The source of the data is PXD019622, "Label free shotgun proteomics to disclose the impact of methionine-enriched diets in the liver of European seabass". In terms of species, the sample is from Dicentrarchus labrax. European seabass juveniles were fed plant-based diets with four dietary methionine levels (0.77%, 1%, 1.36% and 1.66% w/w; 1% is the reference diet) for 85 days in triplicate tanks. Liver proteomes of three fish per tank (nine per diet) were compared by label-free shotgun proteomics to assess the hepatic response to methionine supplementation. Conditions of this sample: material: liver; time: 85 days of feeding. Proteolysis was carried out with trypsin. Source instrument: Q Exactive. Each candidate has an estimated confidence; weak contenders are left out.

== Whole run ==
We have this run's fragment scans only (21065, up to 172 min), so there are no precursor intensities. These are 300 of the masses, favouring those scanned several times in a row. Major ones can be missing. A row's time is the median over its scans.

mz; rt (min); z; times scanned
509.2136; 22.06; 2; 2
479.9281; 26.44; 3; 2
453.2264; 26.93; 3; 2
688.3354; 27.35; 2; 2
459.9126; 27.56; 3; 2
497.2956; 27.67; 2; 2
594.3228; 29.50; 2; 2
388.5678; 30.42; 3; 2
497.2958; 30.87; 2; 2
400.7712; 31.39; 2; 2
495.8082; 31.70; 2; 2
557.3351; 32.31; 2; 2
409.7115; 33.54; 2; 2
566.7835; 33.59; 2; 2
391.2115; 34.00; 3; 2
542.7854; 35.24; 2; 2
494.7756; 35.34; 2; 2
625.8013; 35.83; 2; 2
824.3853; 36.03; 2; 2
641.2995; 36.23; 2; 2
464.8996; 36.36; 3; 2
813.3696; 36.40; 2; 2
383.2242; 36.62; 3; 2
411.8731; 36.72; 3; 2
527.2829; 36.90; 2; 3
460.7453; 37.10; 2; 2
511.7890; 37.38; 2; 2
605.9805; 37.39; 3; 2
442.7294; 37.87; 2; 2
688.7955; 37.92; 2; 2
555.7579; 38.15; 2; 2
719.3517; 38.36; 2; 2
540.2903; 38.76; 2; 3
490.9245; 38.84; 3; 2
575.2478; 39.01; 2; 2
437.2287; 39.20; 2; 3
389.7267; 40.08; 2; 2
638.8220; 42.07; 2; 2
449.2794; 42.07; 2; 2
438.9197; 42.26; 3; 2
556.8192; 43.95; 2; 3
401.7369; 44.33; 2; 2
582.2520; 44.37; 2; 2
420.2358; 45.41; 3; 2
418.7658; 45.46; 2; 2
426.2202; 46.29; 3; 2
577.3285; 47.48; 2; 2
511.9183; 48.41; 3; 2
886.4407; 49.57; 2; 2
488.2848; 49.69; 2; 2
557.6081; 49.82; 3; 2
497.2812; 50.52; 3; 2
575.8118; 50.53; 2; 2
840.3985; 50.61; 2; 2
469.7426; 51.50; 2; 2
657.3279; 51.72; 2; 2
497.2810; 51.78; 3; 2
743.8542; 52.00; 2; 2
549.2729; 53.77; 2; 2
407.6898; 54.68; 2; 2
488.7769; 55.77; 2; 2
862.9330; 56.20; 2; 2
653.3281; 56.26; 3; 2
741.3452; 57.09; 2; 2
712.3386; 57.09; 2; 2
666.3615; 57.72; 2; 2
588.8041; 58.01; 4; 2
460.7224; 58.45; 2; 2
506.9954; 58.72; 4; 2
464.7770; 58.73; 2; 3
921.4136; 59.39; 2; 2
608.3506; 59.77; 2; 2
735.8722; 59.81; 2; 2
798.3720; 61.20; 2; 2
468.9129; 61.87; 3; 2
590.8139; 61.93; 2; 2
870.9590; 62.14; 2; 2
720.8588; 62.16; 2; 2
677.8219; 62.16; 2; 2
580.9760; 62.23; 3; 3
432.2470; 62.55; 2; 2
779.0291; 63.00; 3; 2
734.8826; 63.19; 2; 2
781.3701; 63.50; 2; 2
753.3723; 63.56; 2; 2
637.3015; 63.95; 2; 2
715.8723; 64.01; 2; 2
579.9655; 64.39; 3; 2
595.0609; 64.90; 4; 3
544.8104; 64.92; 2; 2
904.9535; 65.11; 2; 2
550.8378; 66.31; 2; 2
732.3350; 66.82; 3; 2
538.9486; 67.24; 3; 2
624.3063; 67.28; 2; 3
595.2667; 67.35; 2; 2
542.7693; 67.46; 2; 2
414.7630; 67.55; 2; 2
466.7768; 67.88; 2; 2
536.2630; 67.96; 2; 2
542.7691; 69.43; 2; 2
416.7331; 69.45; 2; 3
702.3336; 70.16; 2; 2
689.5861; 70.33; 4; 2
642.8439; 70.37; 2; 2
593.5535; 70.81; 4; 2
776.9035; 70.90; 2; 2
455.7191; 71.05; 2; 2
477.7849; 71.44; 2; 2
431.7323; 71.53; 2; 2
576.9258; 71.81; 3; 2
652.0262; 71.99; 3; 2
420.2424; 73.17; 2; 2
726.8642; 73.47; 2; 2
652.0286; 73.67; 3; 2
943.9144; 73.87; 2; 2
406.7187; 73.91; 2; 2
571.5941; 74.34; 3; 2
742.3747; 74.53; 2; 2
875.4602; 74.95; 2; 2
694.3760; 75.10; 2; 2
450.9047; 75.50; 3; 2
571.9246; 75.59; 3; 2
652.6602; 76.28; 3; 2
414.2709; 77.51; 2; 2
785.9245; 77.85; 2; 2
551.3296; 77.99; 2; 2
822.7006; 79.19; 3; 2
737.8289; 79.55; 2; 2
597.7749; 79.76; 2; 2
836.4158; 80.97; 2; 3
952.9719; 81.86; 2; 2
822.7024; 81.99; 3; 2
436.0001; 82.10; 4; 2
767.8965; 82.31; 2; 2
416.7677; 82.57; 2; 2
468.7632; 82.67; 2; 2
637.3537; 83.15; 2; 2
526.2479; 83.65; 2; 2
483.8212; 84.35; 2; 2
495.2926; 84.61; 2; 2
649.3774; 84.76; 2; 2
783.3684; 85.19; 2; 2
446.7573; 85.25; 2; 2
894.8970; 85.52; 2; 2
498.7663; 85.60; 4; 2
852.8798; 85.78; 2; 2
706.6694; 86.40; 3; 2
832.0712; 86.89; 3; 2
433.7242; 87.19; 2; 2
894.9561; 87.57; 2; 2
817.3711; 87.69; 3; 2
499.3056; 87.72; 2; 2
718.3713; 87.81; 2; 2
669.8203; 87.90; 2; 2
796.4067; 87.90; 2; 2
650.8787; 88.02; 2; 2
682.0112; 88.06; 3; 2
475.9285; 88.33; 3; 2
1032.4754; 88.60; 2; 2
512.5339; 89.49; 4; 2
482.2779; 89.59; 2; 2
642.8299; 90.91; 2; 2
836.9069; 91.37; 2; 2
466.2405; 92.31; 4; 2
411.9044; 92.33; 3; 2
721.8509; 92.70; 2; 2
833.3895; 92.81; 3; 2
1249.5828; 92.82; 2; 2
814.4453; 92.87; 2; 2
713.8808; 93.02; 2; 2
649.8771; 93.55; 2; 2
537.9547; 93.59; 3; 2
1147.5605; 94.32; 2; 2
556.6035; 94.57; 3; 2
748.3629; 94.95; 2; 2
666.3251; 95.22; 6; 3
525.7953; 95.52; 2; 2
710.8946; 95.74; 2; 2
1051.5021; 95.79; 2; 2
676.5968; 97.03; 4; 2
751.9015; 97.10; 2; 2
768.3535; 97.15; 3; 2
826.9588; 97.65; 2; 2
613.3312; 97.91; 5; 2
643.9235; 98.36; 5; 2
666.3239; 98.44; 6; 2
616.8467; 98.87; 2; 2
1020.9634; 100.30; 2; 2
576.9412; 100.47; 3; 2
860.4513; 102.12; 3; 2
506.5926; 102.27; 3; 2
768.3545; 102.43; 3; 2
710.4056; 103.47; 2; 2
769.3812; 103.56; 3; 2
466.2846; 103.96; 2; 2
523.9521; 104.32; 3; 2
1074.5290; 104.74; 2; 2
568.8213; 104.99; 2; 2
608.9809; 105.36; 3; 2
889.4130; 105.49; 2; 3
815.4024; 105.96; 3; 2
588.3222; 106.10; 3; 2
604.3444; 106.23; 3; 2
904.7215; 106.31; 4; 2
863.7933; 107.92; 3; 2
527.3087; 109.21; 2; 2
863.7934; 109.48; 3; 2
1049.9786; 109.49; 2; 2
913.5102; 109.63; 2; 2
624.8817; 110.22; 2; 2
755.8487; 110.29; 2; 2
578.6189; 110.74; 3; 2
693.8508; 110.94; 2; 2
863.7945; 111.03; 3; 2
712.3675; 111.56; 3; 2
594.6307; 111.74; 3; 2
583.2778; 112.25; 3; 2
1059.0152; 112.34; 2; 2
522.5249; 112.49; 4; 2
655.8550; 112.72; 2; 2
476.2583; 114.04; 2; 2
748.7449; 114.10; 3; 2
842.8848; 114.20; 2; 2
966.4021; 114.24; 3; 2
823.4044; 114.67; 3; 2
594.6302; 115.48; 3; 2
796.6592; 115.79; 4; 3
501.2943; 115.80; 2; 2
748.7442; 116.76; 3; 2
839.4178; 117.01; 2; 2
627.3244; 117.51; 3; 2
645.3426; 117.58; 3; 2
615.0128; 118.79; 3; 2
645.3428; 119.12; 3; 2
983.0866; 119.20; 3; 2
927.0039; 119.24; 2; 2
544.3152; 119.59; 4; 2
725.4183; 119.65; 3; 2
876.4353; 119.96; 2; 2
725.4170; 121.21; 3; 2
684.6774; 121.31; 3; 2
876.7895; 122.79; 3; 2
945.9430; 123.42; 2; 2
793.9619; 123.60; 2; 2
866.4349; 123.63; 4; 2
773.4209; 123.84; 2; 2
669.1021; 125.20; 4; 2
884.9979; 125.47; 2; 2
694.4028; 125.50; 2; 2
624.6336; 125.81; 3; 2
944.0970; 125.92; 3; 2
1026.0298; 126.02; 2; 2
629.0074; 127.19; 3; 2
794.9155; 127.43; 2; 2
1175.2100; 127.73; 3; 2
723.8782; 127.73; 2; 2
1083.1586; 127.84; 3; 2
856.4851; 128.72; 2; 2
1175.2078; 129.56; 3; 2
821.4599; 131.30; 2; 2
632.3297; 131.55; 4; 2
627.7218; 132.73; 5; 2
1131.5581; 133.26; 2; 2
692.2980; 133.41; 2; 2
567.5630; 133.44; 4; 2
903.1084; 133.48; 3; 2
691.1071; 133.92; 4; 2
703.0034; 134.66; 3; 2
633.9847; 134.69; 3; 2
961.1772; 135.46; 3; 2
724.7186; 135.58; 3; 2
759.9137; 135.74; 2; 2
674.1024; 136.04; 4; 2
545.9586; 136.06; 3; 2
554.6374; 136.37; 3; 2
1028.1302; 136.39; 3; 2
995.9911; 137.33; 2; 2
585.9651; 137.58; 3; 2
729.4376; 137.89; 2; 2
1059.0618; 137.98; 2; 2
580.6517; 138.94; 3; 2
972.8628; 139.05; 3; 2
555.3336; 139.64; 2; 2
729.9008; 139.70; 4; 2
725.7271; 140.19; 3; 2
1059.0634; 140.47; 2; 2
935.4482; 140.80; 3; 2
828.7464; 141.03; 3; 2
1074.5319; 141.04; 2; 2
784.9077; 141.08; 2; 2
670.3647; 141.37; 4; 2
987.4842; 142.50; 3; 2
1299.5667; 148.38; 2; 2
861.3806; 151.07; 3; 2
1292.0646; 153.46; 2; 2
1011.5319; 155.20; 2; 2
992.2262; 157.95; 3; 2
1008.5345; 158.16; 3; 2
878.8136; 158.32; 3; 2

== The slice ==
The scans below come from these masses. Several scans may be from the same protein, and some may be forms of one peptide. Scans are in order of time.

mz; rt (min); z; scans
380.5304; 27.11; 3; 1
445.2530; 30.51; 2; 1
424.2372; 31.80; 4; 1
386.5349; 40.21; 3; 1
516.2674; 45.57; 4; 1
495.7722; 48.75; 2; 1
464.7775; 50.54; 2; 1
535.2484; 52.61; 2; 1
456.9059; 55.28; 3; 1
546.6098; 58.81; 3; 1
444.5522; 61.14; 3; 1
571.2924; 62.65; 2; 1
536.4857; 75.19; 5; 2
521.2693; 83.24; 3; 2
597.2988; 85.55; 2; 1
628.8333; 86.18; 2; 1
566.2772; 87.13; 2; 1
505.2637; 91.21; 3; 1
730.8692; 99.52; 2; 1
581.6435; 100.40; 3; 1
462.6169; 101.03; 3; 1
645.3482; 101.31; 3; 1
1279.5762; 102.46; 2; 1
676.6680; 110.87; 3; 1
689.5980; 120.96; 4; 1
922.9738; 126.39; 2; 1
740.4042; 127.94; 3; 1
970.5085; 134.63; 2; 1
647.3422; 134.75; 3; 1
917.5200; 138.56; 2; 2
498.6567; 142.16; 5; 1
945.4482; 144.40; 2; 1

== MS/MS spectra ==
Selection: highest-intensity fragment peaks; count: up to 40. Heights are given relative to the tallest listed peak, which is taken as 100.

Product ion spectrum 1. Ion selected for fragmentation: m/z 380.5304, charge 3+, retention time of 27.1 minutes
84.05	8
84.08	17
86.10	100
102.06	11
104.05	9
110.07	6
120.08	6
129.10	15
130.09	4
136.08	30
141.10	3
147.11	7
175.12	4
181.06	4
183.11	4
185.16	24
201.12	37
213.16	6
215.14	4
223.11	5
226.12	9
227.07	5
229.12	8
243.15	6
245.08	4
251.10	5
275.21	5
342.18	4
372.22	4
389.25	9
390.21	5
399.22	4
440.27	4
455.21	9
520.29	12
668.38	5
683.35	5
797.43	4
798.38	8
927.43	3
Annotated peaks:
mz,ion
147.11,y1 +K
275.21,y2 +K
389.25,y3 +N
520.29,y4 +M
683.35,y5 +Y
342.18,y5^2+
798.38,y6 +D
927.43,y7 +E
213.16,b2 +LV
129.10,y1-18
130.09,y1-17
372.22,y3-17
455.21,y7-18^2+
185.16,a2
201.12,int. VE-28
227.07,int. ED-18
229.12,int. VE
243.15,int. NK
245.08,int. ED
84.05,immonium E-18
84.08,immonium K-17
86.10,immonium L/I
102.06,immonium E
104.05,immonium M
136.08,immonium Y
Suggested sequence: LVEDYMNKK
Estimated confidence: confident
Source protein: S-(hydroxymethyl)glutathione dehydrogenase (A0A8C4IBH8)

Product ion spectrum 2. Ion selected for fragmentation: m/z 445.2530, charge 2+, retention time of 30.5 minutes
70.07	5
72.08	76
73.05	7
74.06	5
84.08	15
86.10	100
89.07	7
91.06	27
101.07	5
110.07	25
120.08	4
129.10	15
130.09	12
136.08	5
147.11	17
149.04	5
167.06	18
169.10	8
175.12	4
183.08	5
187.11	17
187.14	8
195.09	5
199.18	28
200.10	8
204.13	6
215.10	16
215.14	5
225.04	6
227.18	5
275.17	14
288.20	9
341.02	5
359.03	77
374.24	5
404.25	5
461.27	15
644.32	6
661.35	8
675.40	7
Annotated peaks:
mz,ion
147.11,y1 +K
204.13,y2 +G
275.17,y3 +A
374.24,y4 +V
461.27,y5 +S
675.40,y7 +TI
215.10,b2 +VD
129.10,y1-18
130.09,y1-17
187.11,a2
187.14,int. TI-28
215.14,int. TI
72.08,immonium V
74.06,immonium T
84.08,immonium K-17
86.10,immonium L/I
Suggested sequence: VDTISVAGK
Estimated confidence: confident
Source protein: Galectin (LOC127362363, A0A8C4DDN3)

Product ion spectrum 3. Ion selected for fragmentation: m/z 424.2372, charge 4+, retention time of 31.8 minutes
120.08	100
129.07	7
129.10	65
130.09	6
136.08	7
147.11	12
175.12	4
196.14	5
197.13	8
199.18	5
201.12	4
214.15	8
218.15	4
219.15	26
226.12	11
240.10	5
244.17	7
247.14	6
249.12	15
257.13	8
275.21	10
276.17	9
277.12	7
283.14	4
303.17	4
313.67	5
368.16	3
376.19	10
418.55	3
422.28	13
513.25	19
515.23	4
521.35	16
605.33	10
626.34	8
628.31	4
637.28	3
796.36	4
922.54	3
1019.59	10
Annotated peaks:
mz,ion
147.11,y1 +K
275.21,y2 +K
422.28,y3 +F
521.35,y4 +V
922.54,y8
1019.59,y9 +P
247.14,b2 +VF
129.10,y1-18
130.09,y1-17
219.15,a2
201.12,int. SI
249.12,int. FE-28
276.17,int. FK
277.12,int. FE
120.08,immonium F
Suggested sequence: VFEGNKPSNSIVFKK
Estimated confidence: confident
Source protein: Glucose-6-phosphate isomerase (gpia, A0A8C4GXS2)

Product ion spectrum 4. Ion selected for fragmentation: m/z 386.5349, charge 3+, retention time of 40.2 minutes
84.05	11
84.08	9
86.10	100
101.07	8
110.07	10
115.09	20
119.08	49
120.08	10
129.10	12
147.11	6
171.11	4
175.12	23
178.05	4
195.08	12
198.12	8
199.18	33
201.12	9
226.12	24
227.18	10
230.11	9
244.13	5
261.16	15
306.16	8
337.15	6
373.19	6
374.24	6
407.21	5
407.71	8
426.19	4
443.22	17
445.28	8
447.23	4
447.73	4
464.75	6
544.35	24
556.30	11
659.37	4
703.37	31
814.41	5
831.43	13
Annotated peaks:
mz,ion
175.12,y1 +R
306.16,y2 +M
443.22,y3 +H
556.30,y4 +L
703.37,y5 +F
831.43,y6 +Q
464.75,y7^2+ +P
230.11,b2 +TQ
426.19,y3-17
814.41,y6-17
407.71,y6-17^2+
198.12,int. QP-28
226.12,int. QP
373.19,int. PQF
84.05,immonium Q-17
86.10,immonium L/I
101.07,immonium Q
110.07,immonium H
120.08,immonium F
Suggested sequence: TQPQFLHMR
Estimated confidence: confident
Source protein: UV excision repair protein RAD23 (rad23aa, A0A8P4KBJ0)

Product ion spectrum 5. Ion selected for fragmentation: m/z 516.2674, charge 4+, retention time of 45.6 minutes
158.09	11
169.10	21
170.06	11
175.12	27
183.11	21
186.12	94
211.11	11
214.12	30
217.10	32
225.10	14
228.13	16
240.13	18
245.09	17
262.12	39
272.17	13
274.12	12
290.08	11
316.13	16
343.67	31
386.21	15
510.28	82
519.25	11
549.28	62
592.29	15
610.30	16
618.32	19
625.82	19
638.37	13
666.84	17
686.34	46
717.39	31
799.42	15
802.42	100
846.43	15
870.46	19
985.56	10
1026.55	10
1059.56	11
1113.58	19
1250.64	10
Annotated peaks:
mz,ion
175.12,y1 +R
272.17,y2 +P
386.21,y3 +N
549.28,y4 +Y
686.34,y5 +H
343.67,y5^2+
799.42,y6 +L
870.46,y7 +A
1026.55,y9 +GV
1113.58,y10 +S
1250.64,y11 +H
625.82,y11^2+
262.12,b2 +FN
158.09,y1-17
245.09,b2-17
228.13,int. GVA
Suggested sequence: FNVNLSHHSGVALHYNPR
Estimated confidence: fairly confident
Source protein: Galectin (LOC127362363, A0A8C4DDN3)

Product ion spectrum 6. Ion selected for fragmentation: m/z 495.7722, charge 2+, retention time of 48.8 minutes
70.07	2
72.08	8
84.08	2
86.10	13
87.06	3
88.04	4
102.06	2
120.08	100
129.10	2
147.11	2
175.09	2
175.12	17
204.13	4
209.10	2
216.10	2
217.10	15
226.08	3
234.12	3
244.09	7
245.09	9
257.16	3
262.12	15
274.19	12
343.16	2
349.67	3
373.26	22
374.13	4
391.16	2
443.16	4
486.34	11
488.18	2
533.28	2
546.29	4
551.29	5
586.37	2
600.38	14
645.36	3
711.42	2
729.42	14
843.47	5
Annotated peaks:
mz,ion
175.12,y1 +R
274.19,y2 +V
373.26,y3 +V
486.34,y4 +I
600.38,y5 +N
729.42,y6 +E
843.47,y7 +N
262.12,b2 +FN
391.16,b3 +E
257.16,y2-17
711.42,y6-18
245.09,b2-17
374.13,b3-17
488.18,b4-17
234.12,a2
216.10,int. NE-28
226.08,int. NE-18
244.09,int. NE
72.08,immonium V
86.10,immonium L/I
87.06,immonium N
102.06,immonium E
120.08,immonium F
Suggested sequence: FNENIVVR
Estimated confidence: confident
Source protein: Galectin (LOC127362363, A0A8C4DDN3)

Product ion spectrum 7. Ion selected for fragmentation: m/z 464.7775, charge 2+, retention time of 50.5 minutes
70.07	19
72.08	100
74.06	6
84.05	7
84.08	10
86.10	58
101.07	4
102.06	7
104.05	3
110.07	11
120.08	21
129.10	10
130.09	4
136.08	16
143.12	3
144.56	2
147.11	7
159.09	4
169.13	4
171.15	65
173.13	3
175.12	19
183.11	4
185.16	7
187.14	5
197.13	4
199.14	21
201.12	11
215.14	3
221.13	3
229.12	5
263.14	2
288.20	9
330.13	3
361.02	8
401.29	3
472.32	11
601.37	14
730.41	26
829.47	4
Annotated peaks:
mz,ion
175.12,y1 +R
288.20,y2 +L
401.29,y3 +L
472.32,y4 +A
601.37,y5 +E
730.41,y6 +E
829.47,y7 +V
199.14,b2 +VV
171.15,a2
201.12,int. VE-28
229.12,int. VE
330.13,int. EEA
72.08,immonium V
84.05,immonium E-18
86.10,immonium L/I
102.06,immonium E
Suggested sequence: VVEEALLR
Estimated confidence: confident
Source protein: 3CxxC-type domain-containing protein (LOC127358398, A0A8C4HIA8)

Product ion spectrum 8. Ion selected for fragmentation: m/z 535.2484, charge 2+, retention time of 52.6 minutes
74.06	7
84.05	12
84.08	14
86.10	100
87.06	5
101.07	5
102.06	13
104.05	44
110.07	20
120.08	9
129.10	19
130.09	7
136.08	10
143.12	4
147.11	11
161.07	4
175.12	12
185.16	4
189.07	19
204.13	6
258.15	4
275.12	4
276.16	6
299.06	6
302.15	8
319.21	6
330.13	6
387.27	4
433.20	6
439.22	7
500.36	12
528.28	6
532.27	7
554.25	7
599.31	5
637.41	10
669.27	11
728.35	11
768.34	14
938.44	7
Annotated peaks:
mz,ion
147.11,y1 +K
276.16,y2 +E
439.22,y3 +Y
554.25,y4 +D
669.27,y5 +D
768.34,y6 +V
938.44,y8 +GI
189.07,b2 +MG
302.15,b3 +I
129.10,y1-18
130.09,y1-17
258.15,y2-18
161.07,a2
330.13,int. VDD
84.05,immonium E-18
84.08,immonium K-17
86.10,immonium L/I
102.06,immonium E
104.05,immonium M
136.08,immonium Y
Suggested sequence: MGIVDDYEK
Estimated confidence: confident
Source protein: Ubiquitin-like modifier-activating enzyme 5 (UBA5, E6ZIY9)

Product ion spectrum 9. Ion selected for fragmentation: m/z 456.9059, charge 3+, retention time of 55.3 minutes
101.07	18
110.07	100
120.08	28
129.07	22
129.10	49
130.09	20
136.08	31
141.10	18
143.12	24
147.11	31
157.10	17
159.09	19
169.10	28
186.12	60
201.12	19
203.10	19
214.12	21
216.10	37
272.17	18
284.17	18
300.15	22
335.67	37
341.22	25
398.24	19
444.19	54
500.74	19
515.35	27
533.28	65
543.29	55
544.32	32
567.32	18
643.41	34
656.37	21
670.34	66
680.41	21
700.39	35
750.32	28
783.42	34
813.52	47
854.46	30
Annotated peaks:
mz,ion
272.17,y2 +PR
533.28,y4 +FN
670.34,y5 +H
335.67,y5^2+
783.42,y6 +L
854.46,y7 +A
216.10,b2 +TN
300.15,int. ADI
110.07,immonium H
120.08,immonium F
Suggested sequence: TNADIALHFNPR
Estimated confidence: confident
Source protein: Galectin (LOC127362363, A0A8C4DDN3)

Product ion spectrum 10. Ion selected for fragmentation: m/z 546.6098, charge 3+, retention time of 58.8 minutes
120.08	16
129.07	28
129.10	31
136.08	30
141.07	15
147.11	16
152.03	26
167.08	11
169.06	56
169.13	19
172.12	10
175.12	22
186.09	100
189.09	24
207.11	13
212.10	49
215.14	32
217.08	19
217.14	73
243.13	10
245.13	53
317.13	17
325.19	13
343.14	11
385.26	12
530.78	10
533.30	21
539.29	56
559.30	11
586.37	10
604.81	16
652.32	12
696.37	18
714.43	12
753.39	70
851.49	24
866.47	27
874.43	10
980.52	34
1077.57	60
Annotated peaks:
mz,ion
147.11,y1 +K
533.30,y5
696.37,y6 +Y
753.39,y7 +G
866.47,y8 +I
980.52,y9 +N
1077.57,y10 +P
539.29,y10^2+
604.81,y11^2+ +M
186.09,b2 +GQ
317.13,b3 +M
129.10,y1-18
530.78,y10-17^2+
169.06,b2-17
212.10,int. PN
217.14,int. ML-28
245.13,int. ML
325.19,int. PNI
343.14,int. MPN
136.08,immonium Y
Suggested sequence: GQMLMPNIGYGSNKK
Estimated confidence: confident
Source protein: 60S ribosomal protein L32 (rpl32, A0A8C4HSH6)

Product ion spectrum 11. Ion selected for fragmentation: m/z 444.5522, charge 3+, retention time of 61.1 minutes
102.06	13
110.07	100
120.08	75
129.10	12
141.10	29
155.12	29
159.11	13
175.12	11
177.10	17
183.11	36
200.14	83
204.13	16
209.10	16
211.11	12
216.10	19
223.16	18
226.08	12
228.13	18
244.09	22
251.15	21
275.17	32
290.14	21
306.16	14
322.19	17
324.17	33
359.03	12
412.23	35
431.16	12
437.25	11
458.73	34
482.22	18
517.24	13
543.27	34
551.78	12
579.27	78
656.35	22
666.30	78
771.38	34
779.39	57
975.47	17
Annotated peaks:
mz,ion
204.13,y2 +GK
275.17,y3 +A
412.23,y4 +H
543.27,y5 +M
656.35,y6 +L
771.38,y7 +D
975.47,y9 +GF
228.13,b2 +IN
129.10,y1-18
211.11,b2-17
200.14,a2
209.10,int. HA
216.10,int. NE-28
226.08,int. NE-18
244.09,int. NE
102.06,immonium E
110.07,immonium H
120.08,immonium F
Suggested sequence: INEGFDLMHAGK
Estimated confidence: confident
Source protein: S-(hydroxymethyl)glutathione dehydrogenase (A0A8C4IBH8)
Another precursor seems to contribute: NISVHLSPC[+57.0215]FR [z=3] - y1 175.12, y2 322.19, y3 482.22, y4 579.27, y5 666.30, y6 779.39

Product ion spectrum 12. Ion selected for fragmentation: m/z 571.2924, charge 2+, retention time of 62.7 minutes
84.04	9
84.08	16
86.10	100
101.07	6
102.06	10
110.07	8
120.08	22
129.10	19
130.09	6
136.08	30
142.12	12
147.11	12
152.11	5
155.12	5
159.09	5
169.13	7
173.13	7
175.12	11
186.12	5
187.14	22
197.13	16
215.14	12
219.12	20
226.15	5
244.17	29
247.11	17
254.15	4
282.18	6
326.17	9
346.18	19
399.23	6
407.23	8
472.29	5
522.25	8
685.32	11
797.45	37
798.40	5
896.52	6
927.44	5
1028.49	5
Annotated peaks:
mz,ion
147.11,y1 +K
244.17,y2 +P
407.23,y3 +Y
522.25,y4 +D
685.32,y5 +Y
798.40,y6 +L
927.44,y7 +E
1028.49,y8 +T
215.14,b2 +LT
129.10,y1-18
130.09,y1-17
226.15,y2-18
197.13,b2-18
326.17,b3-18
187.14,a2
84.04,immonium E-18
84.08,immonium K-17
86.10,immonium L/I
102.06,immonium E
136.08,immonium Y
Suggested sequence: LTELYDYPK
Estimated confidence: confident
Source protein: Prolyl endopeptidase (LOC127358302, A0A8P4K7C4)

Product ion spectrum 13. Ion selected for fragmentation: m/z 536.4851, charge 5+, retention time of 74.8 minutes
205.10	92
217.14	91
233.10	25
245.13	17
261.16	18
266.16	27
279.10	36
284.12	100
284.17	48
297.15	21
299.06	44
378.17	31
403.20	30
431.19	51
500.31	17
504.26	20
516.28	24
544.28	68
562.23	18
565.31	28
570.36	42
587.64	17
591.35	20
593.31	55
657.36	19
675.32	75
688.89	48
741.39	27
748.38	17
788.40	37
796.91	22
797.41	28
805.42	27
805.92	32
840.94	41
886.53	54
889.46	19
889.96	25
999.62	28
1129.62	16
Annotated peaks:
mz,ion
284.17,y2 +HK
1129.62,y9
565.31,y9^2+
741.39,y12^2+ +SQH
805.42,y13^2+ +Q
840.94,y14^2+ +A
889.46,y15^2+ +P
593.31,y15^3+
245.13,b2 +MI
675.32,b6
788.40,b7 +L
266.16,y2-18
796.91,y13-17^2+
217.14,a2
284.12,int. PAD
297.15,int. PAQ
431.19,int. PADF
544.28,int. PADFL
657.36,int. PADFLI
797.41,y13-17^2+ 13C
805.92,y13^2+ 13C
889.96,y15^2+ 13C
Suggested sequence: MIPADFLIPAQSQHPIRDNLHHK
Estimated confidence: fairly confident
Source protein: Glucose-6-phosphate isomerase (gpia, A0A8C4GXS2)

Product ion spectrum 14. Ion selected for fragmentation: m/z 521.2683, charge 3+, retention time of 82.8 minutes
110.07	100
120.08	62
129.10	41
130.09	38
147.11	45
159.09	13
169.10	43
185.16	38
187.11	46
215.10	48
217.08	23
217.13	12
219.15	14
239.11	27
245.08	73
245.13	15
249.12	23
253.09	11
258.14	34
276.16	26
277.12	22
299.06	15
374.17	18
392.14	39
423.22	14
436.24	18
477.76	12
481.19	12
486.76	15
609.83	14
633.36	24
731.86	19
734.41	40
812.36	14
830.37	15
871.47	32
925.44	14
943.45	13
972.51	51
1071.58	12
Annotated peaks:
mz,ion
147.11,y1 +K
276.16,y2 +E
423.22,y3 +F
633.36,y5 +LP
734.41,y6 +T
871.47,y7 +H
436.24,y7^2+
972.51,y8 +T
486.76,y8^2+
1071.58,y9 +V
609.83,y10^2+ +F
731.86,y12^2+ +DE
215.10,b2 +VD
129.10,y1-18
130.09,y1-17
258.14,y2-18
477.76,y8-18^2+
187.11,a2
217.08,int. DE-28
217.13,int. PF-28
239.11,int. TH
245.08,int. DE
245.13,int. PF
249.12,int. EF-28
277.12,int. EF
374.17,int. PFE
392.14,int. DEF
110.07,immonium H
120.08,immonium F
Suggested sequence: VDEFVTHTLPFEK
Estimated confidence: confident
Source protein: S-(hydroxymethyl)glutathione dehydrogenase (A0A8C4IBH8)

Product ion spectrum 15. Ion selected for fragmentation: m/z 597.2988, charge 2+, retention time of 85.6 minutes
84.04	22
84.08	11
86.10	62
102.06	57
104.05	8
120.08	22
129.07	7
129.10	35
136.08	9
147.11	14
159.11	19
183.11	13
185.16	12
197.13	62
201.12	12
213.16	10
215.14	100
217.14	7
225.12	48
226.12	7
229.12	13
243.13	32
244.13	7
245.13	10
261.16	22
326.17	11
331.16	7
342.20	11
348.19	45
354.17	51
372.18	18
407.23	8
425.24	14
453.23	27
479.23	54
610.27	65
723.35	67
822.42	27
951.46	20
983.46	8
Annotated peaks:
mz,ion
147.11,y1 +K
261.16,y2 +N
348.19,y3 +S
479.23,y4 +M
610.27,y5 +M
723.35,y6 +L
822.42,y7 +V
951.46,y8 +E
243.13,b2 +EL
372.18,b3 +E
129.10,y1-18
244.13,y2-17
331.16,y3-17
225.12,b2-18
354.17,b3-18
453.23,b4-18
102.06,a1
215.14,a2
185.16,int. VL-28
201.12,int. EV-28
213.16,int. VL
217.14,int. LM-28
229.12,int. EV
245.13,int. LM
342.20,int. LEV
84.04,immonium E-18
84.08,immonium K-17
86.10,immonium L/I
104.05,immonium M
Suggested sequence: ELEVLMMSNK
Estimated confidence: confident
Source protein: 60S ribosomal protein L32 (rpl32, A0A8C4HSH6)

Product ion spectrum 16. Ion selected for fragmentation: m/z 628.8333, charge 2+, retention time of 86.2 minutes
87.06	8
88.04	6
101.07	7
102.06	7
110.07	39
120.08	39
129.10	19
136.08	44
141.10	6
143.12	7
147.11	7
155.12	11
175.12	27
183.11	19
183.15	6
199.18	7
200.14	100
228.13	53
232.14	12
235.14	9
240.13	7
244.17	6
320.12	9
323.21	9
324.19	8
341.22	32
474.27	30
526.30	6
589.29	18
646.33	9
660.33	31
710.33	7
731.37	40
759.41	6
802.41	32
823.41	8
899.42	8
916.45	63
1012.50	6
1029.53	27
Annotated peaks:
mz,ion
175.12,y1 +R
474.27,y4 +AVE
589.29,y5 +D
660.33,y6 +A
731.37,y7 +A
802.41,y8 +A
916.45,y9 +N
1029.53,y10 +L
228.13,b2 +NL
341.22,b3 +L
526.30,b5 +NA
899.42,y9-17
1012.50,y10-17
323.21,b3-18
324.19,b3-17
87.06,a1
200.14,a2
88.04,immonium D
102.06,immonium E
Suggested sequence: NLLNAAADAVER
Estimated confidence: confident
Source protein: ATP-binding cassette, sub-family D (ALD), member 1 (abcd1, A0A8P4GDF9)

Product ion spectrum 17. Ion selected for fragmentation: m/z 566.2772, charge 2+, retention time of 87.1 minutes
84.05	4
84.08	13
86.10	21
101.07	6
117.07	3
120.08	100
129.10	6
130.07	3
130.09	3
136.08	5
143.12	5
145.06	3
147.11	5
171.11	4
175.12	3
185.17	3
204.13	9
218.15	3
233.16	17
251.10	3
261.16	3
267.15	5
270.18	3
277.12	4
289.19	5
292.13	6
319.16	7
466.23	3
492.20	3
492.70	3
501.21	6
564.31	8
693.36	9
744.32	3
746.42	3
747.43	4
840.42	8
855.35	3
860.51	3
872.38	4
Annotated peaks:
mz,ion
147.11,y1 +K
218.15,y2 +A
289.19,y3 +A
564.31,y5 +FQ
693.36,y6 +E
840.42,y7 +F
145.06,b2 +SG
292.13,b3 +F
129.10,y1-18
130.09,y1-17
117.07,a2
277.12,int. FE
84.05,immonium E-18
84.08,immonium K-17
101.07,immonium Q
120.08,immonium F
Suggested sequence: SGFFEFQAAK
Estimated confidence: confident
Source protein: Leucine--tRNA ligase, cytoplasmic (LOC127363473, A0A8C4GK88)
Another precursor seems to contribute: FLQDYFDGK [z=2] - y2 204.13, b2 261.16, y3 319.16, y4 466.23, y6 744.32, y7 872.38

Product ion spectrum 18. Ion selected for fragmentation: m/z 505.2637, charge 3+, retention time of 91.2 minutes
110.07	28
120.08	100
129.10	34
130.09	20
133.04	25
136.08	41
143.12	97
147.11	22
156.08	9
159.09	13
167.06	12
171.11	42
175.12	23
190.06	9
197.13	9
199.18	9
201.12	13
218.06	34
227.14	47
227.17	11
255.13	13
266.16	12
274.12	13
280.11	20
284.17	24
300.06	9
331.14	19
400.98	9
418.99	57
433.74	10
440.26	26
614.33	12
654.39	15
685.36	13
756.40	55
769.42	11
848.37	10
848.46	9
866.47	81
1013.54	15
Annotated peaks:
mz,ion
147.11,y1 +K
284.17,y2 +H
440.26,y4 +GV
654.39,y6 +TI
769.42,y7 +D
866.47,y8 +P
433.74,y8^2+
1013.54,y9 +F
171.11,b2 +GL
129.10,y1-18
130.09,y1-17
266.16,y2-18
848.46,y8-18
143.12,a2
190.06,int. GC[+57.0215]-28
199.18,int. LL-28
218.06,int. GC[+57.0215]
227.17,int. LL
331.14,int. LGC[+57.0215]
110.07,immonium H
120.08,immonium F
133.04,immonium C(cam)
Suggested sequence: GLLGC[+57.0215]FPDTIGVHK
Estimated confidence: confident
Source protein: Sorting nexin (snx9b, A0A8C4GTW9)

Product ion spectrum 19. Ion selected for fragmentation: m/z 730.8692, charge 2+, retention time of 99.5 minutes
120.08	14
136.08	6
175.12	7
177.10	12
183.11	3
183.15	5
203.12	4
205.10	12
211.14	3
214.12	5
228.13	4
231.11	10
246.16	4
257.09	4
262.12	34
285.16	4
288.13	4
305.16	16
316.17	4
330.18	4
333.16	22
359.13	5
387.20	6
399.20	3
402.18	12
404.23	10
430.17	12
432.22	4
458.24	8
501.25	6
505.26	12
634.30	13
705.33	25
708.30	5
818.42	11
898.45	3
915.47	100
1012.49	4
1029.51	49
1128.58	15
Annotated peaks:
mz,ion
175.12,y1 +R
246.16,y2 +A
505.26,y4 +MQ
634.30,y5 +E
705.33,y6 +A
818.42,y7 +L
915.47,y8 +P
458.24,y8^2+
1029.51,y9 +N
1128.58,y10 +V
205.10,b2 +GF
262.12,b3 +G
333.16,b4 +A
432.22,b5 +V
898.45,y8-17
1012.49,y9-17
177.10,a2
305.16,a4
404.23,a5
183.15,int. PL-28
211.14,int. PL
214.12,int. VN
228.13,int. GAV
285.16,int. AVN
120.08,immonium F
Suggested sequence: GFGAVNPLAEMQAR
Estimated confidence: confident
Source protein: Flavin-containing monooxygenase (LOC127350579, A0A8C4DPE2)

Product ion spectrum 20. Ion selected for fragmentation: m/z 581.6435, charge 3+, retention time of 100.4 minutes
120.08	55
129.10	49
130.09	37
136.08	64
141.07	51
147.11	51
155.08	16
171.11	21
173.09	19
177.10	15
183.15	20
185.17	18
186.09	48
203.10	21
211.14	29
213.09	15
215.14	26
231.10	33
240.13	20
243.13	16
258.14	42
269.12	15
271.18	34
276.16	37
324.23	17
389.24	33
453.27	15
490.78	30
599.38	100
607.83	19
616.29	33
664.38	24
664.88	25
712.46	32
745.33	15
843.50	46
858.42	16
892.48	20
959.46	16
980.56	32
Annotated peaks:
mz,ion
147.11,y1 +K
276.16,y2 +E
389.24,y3 +I
599.38,y5 +PI
712.46,y6 +I
843.50,y7 +M
980.56,y8 +H
490.78,y8^2+
607.83,y10^2+ +AY
664.38,y11^2+ +I
186.09,b3 +GGA
129.10,y1-18
130.09,y1-17
258.14,y2-18
269.12,b4-18
155.08,int. AT-18
173.09,int. AT
183.15,int. IP-28
203.10,int. TE-28
211.14,int. IP
213.09,int. TE-18
215.14,int. EI-28
231.10,int. TE
243.13,int. EI
324.23,int. IPI
453.27,int. PIIE
136.08,immonium Y
664.88,y11^2+ 13C
Suggested sequence: GGATEIAYHMIPIIEK
Estimated confidence: confident
Source protein: All-trans-retinol 13,14-reductase (retsat.2, A0A8C4HDT6)

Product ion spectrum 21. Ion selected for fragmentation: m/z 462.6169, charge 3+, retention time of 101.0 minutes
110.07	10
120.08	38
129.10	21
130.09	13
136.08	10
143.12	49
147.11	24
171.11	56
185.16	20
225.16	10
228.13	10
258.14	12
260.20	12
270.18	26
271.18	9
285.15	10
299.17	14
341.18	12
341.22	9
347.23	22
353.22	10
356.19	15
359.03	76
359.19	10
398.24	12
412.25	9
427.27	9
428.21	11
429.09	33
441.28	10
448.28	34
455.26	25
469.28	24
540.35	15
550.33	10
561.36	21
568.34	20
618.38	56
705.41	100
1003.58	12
Annotated peaks:
mz,ion
147.11,y1 +K
260.20,y2 +I
347.23,y3 +S
448.28,y4 +T
561.36,y5 +L
618.38,y6 +G
705.41,y7 +S
1003.58,y11
171.11,b2 +VA
270.18,b3 +V
568.34,b7
129.10,y1-18
130.09,y1-17
550.33,b7-18
143.12,a2
540.35,a7
258.14,int. GIS
299.17,int. IGAG
341.22,int. AVIG
359.19,int. SGLT
Suggested sequence: VAVIGAGISGLTSIK
Estimated confidence: confident
Source protein: Flavin-containing monooxygenase (LOC127350579, A0A8C4DPE2)

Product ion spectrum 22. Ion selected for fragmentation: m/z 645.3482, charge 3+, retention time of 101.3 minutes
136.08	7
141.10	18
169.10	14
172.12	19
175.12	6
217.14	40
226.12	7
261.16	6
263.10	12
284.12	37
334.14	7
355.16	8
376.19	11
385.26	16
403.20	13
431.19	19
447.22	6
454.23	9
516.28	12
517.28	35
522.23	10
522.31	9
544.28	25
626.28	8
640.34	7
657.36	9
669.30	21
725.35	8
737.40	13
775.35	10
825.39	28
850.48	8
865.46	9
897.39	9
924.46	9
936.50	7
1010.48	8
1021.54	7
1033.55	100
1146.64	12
Annotated peaks:
mz,ion
175.12,y1 +R
385.26,y3 +PI
522.31,y4 +H
737.40,y6 +SQ
865.46,y7 +Q
936.50,y8 +A
1033.55,y9 +P
517.28,y9^2+
1146.64,y10 +I
217.14,a2
284.12,int. PAD
334.14,int. ADF
376.19,int. DFL
431.19,int. PADF
447.22,int. ADFL
544.28,int. PADFL
657.36,int. PADFLI
Suggested sequence: MIPADFLIPAQSQHPIR
Estimated confidence: confident
Source protein: Glucose-6-phosphate isomerase (gpia, A0A8C4GXS2)

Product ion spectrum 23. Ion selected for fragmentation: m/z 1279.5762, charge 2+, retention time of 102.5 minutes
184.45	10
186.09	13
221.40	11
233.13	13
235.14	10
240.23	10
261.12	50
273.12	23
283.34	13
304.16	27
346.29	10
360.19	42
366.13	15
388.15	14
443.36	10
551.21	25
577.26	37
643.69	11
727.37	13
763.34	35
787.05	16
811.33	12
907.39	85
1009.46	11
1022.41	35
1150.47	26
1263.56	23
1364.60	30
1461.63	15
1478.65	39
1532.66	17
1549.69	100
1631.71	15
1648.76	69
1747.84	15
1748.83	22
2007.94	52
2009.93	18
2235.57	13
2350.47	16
Annotated peaks:
mz,ion
304.16,y2 +ER
577.26,y5 +GSE
763.34,y6 +W
907.39,y8 +GS
1022.41,y9 +N[+0.9840]
1150.47,y10 +Q
1263.56,y11 +L
1364.60,y12 +T
1478.65,y13 +N
1549.69,y14 +A
1648.76,y15 +V
1747.84,y16 +V
2007.94,y18 +PY
366.13,b3 +YDS
551.21,b5 +GQ
811.33,b7 +PY
1009.46,b9 +VV
1461.63,y13-17
1532.66,y14-17
1631.71,y15-17
186.09,int. GQ
233.13,int. PY-28
261.12,int. PY
273.12,int. SGQ
360.19,int. PYV
388.15,int. DSGQ
Suggested sequence: YDSGQPYVVANTLQN[+0.9840]GSWGSEER
Estimated confidence: confident
Source protein: Galectin (LOC127362363, A0A8C4DDN3)

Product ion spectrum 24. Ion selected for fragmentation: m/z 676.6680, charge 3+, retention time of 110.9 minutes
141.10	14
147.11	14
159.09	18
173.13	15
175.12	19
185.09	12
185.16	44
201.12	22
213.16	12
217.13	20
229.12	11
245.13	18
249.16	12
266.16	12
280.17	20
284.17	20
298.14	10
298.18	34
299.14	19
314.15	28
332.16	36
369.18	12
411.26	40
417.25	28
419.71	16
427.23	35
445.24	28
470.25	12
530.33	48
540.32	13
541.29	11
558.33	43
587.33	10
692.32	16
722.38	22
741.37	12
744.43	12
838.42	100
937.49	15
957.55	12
Annotated peaks:
mz,ion
147.11,y1 +K
284.17,y2 +H
470.25,y3 +W
541.29,y4 +A
741.37,y6 +AE
838.42,y7 +P
419.71,y7^2+
937.49,y8 +V
213.16,b2 +LV
266.16,y2-18
185.16,a2
298.14,int. PAE
369.18,int. PAEA
692.32,int. PAEAWH
159.09,immonium W
Suggested sequence: LVENEDFMLVPAEAWHK
Estimated confidence: confident
Source protein: ubiquitinyl hydrolase 1 (usp11, A0A8C4IGT3)

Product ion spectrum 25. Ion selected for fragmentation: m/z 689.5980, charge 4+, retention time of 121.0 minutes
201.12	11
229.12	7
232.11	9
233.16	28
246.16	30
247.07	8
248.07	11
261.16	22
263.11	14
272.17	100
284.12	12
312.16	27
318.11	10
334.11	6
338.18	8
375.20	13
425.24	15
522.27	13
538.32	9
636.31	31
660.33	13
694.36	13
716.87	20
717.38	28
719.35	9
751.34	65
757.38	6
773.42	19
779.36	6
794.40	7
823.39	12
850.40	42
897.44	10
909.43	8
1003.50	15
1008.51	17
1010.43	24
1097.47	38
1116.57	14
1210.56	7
Annotated peaks:
mz,ion
246.16,y2 +AR
375.20,y3 +E
522.27,y4 +F
636.31,y5 +N
751.34,y6 +D
850.40,y7 +V
1010.43,y8 +C[+57.0215]
1097.47,y9 +S
1210.56,y10 +L
201.12,b2 +IS
338.18,b3 +H
694.36,b7
823.39,b8 +E
1008.51,b10 +GK
660.33,b13^2+ +PVD
716.87,b14^2+ +L
773.42,b15^2+ +L
794.40,b22^3+
229.12,int. DL
248.07,int. SC[+57.0215]
312.16,int. PVD
425.24,int. PVDL
538.32,int. PVDLL
717.38,b14^2+ 13C
Suggested sequence: ISHGGLEEGKPVDLLLSC[+57.0215]VDNFEAR
Estimated confidence: confident
Source protein: Ubiquitin-like modifier-activating enzyme 5 (UBA5, E6ZIY9)

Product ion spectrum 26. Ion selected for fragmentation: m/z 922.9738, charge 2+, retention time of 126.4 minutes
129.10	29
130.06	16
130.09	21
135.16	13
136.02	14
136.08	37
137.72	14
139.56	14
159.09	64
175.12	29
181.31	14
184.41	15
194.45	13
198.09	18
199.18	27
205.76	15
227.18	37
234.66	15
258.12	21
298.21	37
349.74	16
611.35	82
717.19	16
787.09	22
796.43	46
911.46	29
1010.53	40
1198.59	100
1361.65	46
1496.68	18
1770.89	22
Annotated peaks:
mz,ion
175.12,y1 +R
611.35,y5
796.43,y7 +GQ
911.46,y8 +D
1010.53,y9 +V
1198.59,y11 +GM
1361.65,y12 +Y
227.18,b2 +LL
298.21,b3 +A
199.18,a2
258.12,int. AW
136.08,immonium Y
159.09,immonium W
Suggested sequence: LLAWYGMVDGQPPLER
Estimated confidence: confident
Source protein: ubiquitinyl hydrolase 1 (usp11, A0A8C4IGT3)

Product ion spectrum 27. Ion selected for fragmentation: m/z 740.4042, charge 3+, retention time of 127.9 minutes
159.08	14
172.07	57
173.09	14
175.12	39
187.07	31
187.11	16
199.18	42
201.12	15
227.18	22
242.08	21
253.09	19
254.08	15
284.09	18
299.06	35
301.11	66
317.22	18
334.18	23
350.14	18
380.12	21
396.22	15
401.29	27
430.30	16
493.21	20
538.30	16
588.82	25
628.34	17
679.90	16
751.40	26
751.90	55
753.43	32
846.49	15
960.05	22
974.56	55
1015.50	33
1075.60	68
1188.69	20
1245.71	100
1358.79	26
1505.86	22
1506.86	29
Annotated peaks:
mz,ion
317.22,y3 +GLK
430.30,y4 +L
974.56,y9
1075.60,y10 +T
538.30,y10^2+
1188.69,y11 +L
1245.71,y12 +G
1358.79,y13 +L
679.90,y13^2+
1505.86,y14 +F
753.43,y14^2+
846.49,y16^2+ +SV
960.05,y19^2+ +GGL
172.07,b2 +NG
301.11,b3 +E
284.09,b3-17
159.08,int. TG
187.07,int. GE
187.11,int. SV
201.12,int. LS
334.18,int. SVF
1506.86,y14 13C
Suggested sequence: NGEGGLSVFLGLTGTKEELGLK
Estimated confidence: confident
Source protein: All-trans-retinol 13,14-reductase (retsat.2, A0A8C4HDT6)

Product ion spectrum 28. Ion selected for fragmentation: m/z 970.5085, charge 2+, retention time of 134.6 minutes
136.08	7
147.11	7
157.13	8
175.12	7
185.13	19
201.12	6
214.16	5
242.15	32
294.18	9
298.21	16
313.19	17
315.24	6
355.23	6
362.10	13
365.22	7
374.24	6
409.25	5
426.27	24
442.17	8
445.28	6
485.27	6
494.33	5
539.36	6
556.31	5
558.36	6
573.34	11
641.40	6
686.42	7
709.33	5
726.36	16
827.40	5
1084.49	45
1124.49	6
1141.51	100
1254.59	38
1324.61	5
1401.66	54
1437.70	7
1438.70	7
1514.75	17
Annotated peaks:
mz,ion
175.12,y1 +R
726.36,y5
827.40,y6 +T
1084.49,y8 +PC[+57.0215]
1141.51,y9 +G
1254.59,y10 +L
1401.66,y11 +F
1514.75,y12 +I
185.13,b2 +LA
298.21,b3 +L
426.27,b4 +Q
539.36,b5 +I
686.42,b6 +F
709.33,y5-17
1124.49,y9-17
409.25,b4-17
157.13,a2
214.16,int. LQ-28
242.15,int. LQ
313.19,int. ALQ
355.23,int. LQI
374.24,int. IFL
136.08,immonium Y
Suggested sequence: LALQIFLGPC[+57.0215]TPYQYR
Estimated confidence: confident
Source protein: Flavin-containing monooxygenase (LOC127350579, A0A8C4DPE2)

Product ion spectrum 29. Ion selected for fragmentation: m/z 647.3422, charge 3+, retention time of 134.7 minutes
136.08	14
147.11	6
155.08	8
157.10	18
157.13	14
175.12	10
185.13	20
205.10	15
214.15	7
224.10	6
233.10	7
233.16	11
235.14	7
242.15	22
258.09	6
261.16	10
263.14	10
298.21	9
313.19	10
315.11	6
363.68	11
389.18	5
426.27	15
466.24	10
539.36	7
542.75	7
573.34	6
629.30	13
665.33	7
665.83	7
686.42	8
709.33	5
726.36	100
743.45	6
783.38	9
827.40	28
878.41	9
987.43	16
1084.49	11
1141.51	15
Same neutral mass as scan 28, at another charge and at about the same time. Recurring here: scan 28's b4, b5, b6, y1, y5, y6, y8 and y9.
Annotated peaks:
mz,ion
175.12,y1 +R
466.24,y3 +QY
629.30,y4 +Y
726.36,y5 +P
363.68,y5^2+
827.40,y6 +T
987.43,y7 +C[+57.0215]
1084.49,y8 +P
542.75,y8^2+
1141.51,y9 +G
185.13,b2 +LA
298.21,b3 +L
426.27,b4 +Q
539.36,b5 +I
686.42,b6 +F
709.33,y5-17
157.13,a2
155.08,int. GP
214.15,int. LQ-28
233.16,int. IF-28
242.15,int. LQ
258.09,int. PC[+57.0215]
261.16,int. IF
313.19,int. ALQ
315.11,int. GPC[+57.0215]
389.18,int. PYQ
136.08,immonium Y
Suggested sequence: LALQIFLGPC[+57.0215]TPYQYR
Estimated confidence: confident
Source protein: Flavin-containing monooxygenase (LOC127350579, A0A8C4DPE2)

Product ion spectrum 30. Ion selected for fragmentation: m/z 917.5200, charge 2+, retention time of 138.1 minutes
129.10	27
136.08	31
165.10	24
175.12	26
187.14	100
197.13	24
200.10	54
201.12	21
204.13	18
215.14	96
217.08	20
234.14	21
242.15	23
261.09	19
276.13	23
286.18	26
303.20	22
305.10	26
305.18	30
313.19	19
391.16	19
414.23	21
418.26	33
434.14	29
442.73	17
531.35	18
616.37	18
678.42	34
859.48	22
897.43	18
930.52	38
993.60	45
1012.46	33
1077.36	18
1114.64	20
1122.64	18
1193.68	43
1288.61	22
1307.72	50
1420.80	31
Annotated peaks:
mz,ion
234.14,y2 +SK
305.18,y3 +A
418.26,y4 +I
531.35,y5 +I
678.42,y6 +F
993.60,y9 +TTL
1122.64,y10 +E
1193.68,y11 +A
1307.72,y12 +N
1420.80,y13 +L
215.14,b2 +TL
286.18,b3 +A
414.23,b4 +Q
129.10,y1-18
197.13,b2-18
187.14,a2
200.10,int. AQ
242.15,int. QL
313.19,int. LAQ
Suggested sequence: TLAQLNAETTLFIIASK
Estimated confidence: confident
Source protein: Glucose-6-phosphate isomerase (gpia, A0A8C4GXS2)
Another precursor seems to contribute: FQDTTEALAAATALVEGK [z=2] - y2 204.13, b2 276.13, b3 391.16, y6 616.37, y9 859.48, y10 930.52, y12 1114.64

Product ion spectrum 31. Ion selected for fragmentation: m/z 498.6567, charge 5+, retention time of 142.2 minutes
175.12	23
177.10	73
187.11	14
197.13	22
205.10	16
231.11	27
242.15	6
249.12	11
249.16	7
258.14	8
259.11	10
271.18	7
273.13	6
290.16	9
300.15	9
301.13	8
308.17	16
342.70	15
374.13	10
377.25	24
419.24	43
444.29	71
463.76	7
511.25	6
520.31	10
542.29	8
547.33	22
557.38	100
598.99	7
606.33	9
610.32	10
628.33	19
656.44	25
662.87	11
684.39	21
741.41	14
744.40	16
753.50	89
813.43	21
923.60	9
Annotated peaks:
mz,ion
175.12,y1 +R
419.24,y3 +PF
547.33,y4 +K
684.39,y5 +H
342.70,y5^2+
813.43,y6 +E
463.76,y7^2+ +L
520.31,y8^2+ +L
606.33,y10^2+ +GD
662.87,y11^2+ +I
744.40,y12^2+ +Y
542.29,y13^3+ +H
598.99,y15^3+ +GI
205.10,b2 +GF
177.10,a2
308.17,int. GIH
Suggested sequence: GFEFDVGIHYIGDLLEHKPFR
Estimated confidence: confident
Source protein: All-trans-retinol 13,14-reductase (retsat.2, A0A8C4HDT6)

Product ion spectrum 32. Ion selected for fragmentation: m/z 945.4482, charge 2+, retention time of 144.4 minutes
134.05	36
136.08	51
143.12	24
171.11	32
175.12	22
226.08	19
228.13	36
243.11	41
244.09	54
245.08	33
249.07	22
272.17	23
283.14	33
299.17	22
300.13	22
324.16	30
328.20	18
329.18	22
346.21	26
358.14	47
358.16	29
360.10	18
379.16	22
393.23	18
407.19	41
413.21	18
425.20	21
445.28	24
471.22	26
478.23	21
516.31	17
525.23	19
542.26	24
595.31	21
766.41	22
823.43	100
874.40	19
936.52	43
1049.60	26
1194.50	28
Annotated peaks:
mz,ion
134.05,y1 +D
249.07,y2 +D
244.09,b2 +NE
358.14,b3 +N
471.22,b4 +L
542.26,b5 +A
874.40,b8 +ANF
360.10,y3-18
226.08,b2-18
525.23,b5-17
299.17,int. NLA
300.13,int. NQG
358.16,int. LED
413.21,int. LNQG
Suggested sequence: NENLAANFLLNQGLEDD
Estimated confidence: fairly confident
Source protein: UV excision repair protein RAD23 (rad23aa, A0A8P4KBJ0)

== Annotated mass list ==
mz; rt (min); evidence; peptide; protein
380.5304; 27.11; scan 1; LVEDYMNKK; S-(hydroxymethyl)glutathione dehydrogenase (A0A8C4IBH8)
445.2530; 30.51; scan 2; VDTISVAGK; Galectin (A0A8C4DDN3)
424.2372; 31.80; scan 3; VFEGNKPSNSIVFKK; gpia
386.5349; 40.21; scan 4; TQPQFLHMR; rad23aa
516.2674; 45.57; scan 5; FNVNLSHHSGVALHYNPR; Galectin (A0A8C4DDN3)
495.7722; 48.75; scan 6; FNENIVVR; Galectin (A0A8C4DDN3)
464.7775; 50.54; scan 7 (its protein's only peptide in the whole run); VVEEALLR; 3CxxC-type domain-containing protein (A0A8C4HIA8) (rests on one peptide)
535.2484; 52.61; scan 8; MGIVDDYEK; UBA5
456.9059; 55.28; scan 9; TNADIALHFNPR; Galectin (A0A8C4DDN3)
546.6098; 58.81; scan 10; GQMLMPNIGYGSNKK; rpl32
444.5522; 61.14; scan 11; INEGFDLMHAGK; S-(hydroxymethyl)glutathione dehydrogenase (A0A8C4IBH8)
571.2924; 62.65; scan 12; LTELYDYPK; Prolyl endopeptidase (A0A8P4K7C4)
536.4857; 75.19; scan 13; MIPADFLIPAQSQHPIRDNLHHK; gpia
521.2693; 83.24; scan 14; VDEFVTHTLPFEK; S-(hydroxymethyl)glutathione dehydrogenase (A0A8C4IBH8)
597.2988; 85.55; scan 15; ELEVLMMSNK; rpl32
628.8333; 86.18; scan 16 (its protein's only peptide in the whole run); NLLNAAADAVER; abcd1 (rests on one peptide)
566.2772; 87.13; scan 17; SGFFEFQAAK; Leucine--tRNA ligase, cytoplasmic (A0A8C4GK88)
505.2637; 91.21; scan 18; GLLGC[+57.0215]FPDTIGVHK; snx9b
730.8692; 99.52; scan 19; GFGAVNPLAEMQAR; Flavin-containing monooxygenase (A0A8C4DPE2)
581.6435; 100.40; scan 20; GGATEIAYHMIPIIEK; retsat.2
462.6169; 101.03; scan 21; VAVIGAGISGLTSIK; Flavin-containing monooxygenase (A0A8C4DPE2)
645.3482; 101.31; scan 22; MIPADFLIPAQSQHPIR; gpia
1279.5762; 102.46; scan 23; YDSGQPYVVANTLQN[+0.9840]GSWGSEER; Galectin (A0A8C4DDN3)
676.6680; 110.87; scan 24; LVENEDFMLVPAEAWHK; usp11
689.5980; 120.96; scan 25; ISHGGLEEGKPVDLLLSC[+57.0215]VDNFEAR; UBA5
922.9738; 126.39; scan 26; LLAWYGMVDGQPPLER; usp11
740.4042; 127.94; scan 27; NGEGGLSVFLGLTGTKEELGLK; retsat.2
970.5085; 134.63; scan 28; LALQIFLGPC[+57.0215]TPYQYR; Flavin-containing monooxygenase (A0A8C4DPE2)
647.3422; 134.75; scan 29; LALQIFLGPC[+57.0215]TPYQYR; Flavin-containing monooxygenase (A0A8C4DPE2)
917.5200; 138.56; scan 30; TLAQLNAETTLFIIASK; gpia
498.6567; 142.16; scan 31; GFEFDVGIHYIGDLLEHKPFR; retsat.2
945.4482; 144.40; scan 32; NENLAANFLLNQGLEDD; rad23aa

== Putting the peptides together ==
- Scans 1, 11 and 14: 3 peptides of S-(hydroxymethyl)glutathione dehydrogenase (A0A8C4IBH8). These scans cover residues 376-384 and 387-411 of its 419 residues.
- Scans 2, 5, 6, 9 and 23: 5 peptides of Galectin (LOC127362363, A0A8C4DDN3). These scans cover residues 53-87, 131-139 and 242-267 of its 341 residues.
- Scans 3, 13, 22 and 30: 4 peptides of Glucose-6-phosphate isomerase (gpia, A0A8C4GXS2). These scans cover residues 194-210, 400-422 and 466-480 of its 553 residues.
- Scans 4 and 32: 2 peptides of UV excision repair protein RAD23 (rad23aa, A0A8P4KBJ0). These scans cover residues 241-249 and 350-366 of its 366 residues.
- Scans 8 and 25: 2 peptides of Ubiquitin-like modifier-activating enzyme 5 (UBA5, E6ZIY9). These scans cover residues 63-71 and 165-189 of its 404 residues.
- Scans 10 and 15: 2 peptides of 60S ribosomal protein L32 (rpl32, A0A8C4HSH6). These scans cover residues 63-77 and 96-105 of its 147 residues.
- Scans 19, 21, 28 and 29: 3 peptides of Flavin-containing monooxygenase (LOC127350579, A0A8C4DPE2). These scans cover residues 5-19, 374-387 and 459-474 of its 557 residues.
- Scans 20, 27 and 31: 3 peptides of All-trans-retinol 13,14-reductase (retsat.2, A0A8C4HDT6). These scans cover residues 70-90, 254-269 and 343-364 of its 574 residues.
- Scans 24 and 26: 2 peptides of ubiquitinyl hydrolase 1 (usp11, A0A8C4IGT3). These scans cover residues 149-181 of its 1079 residues.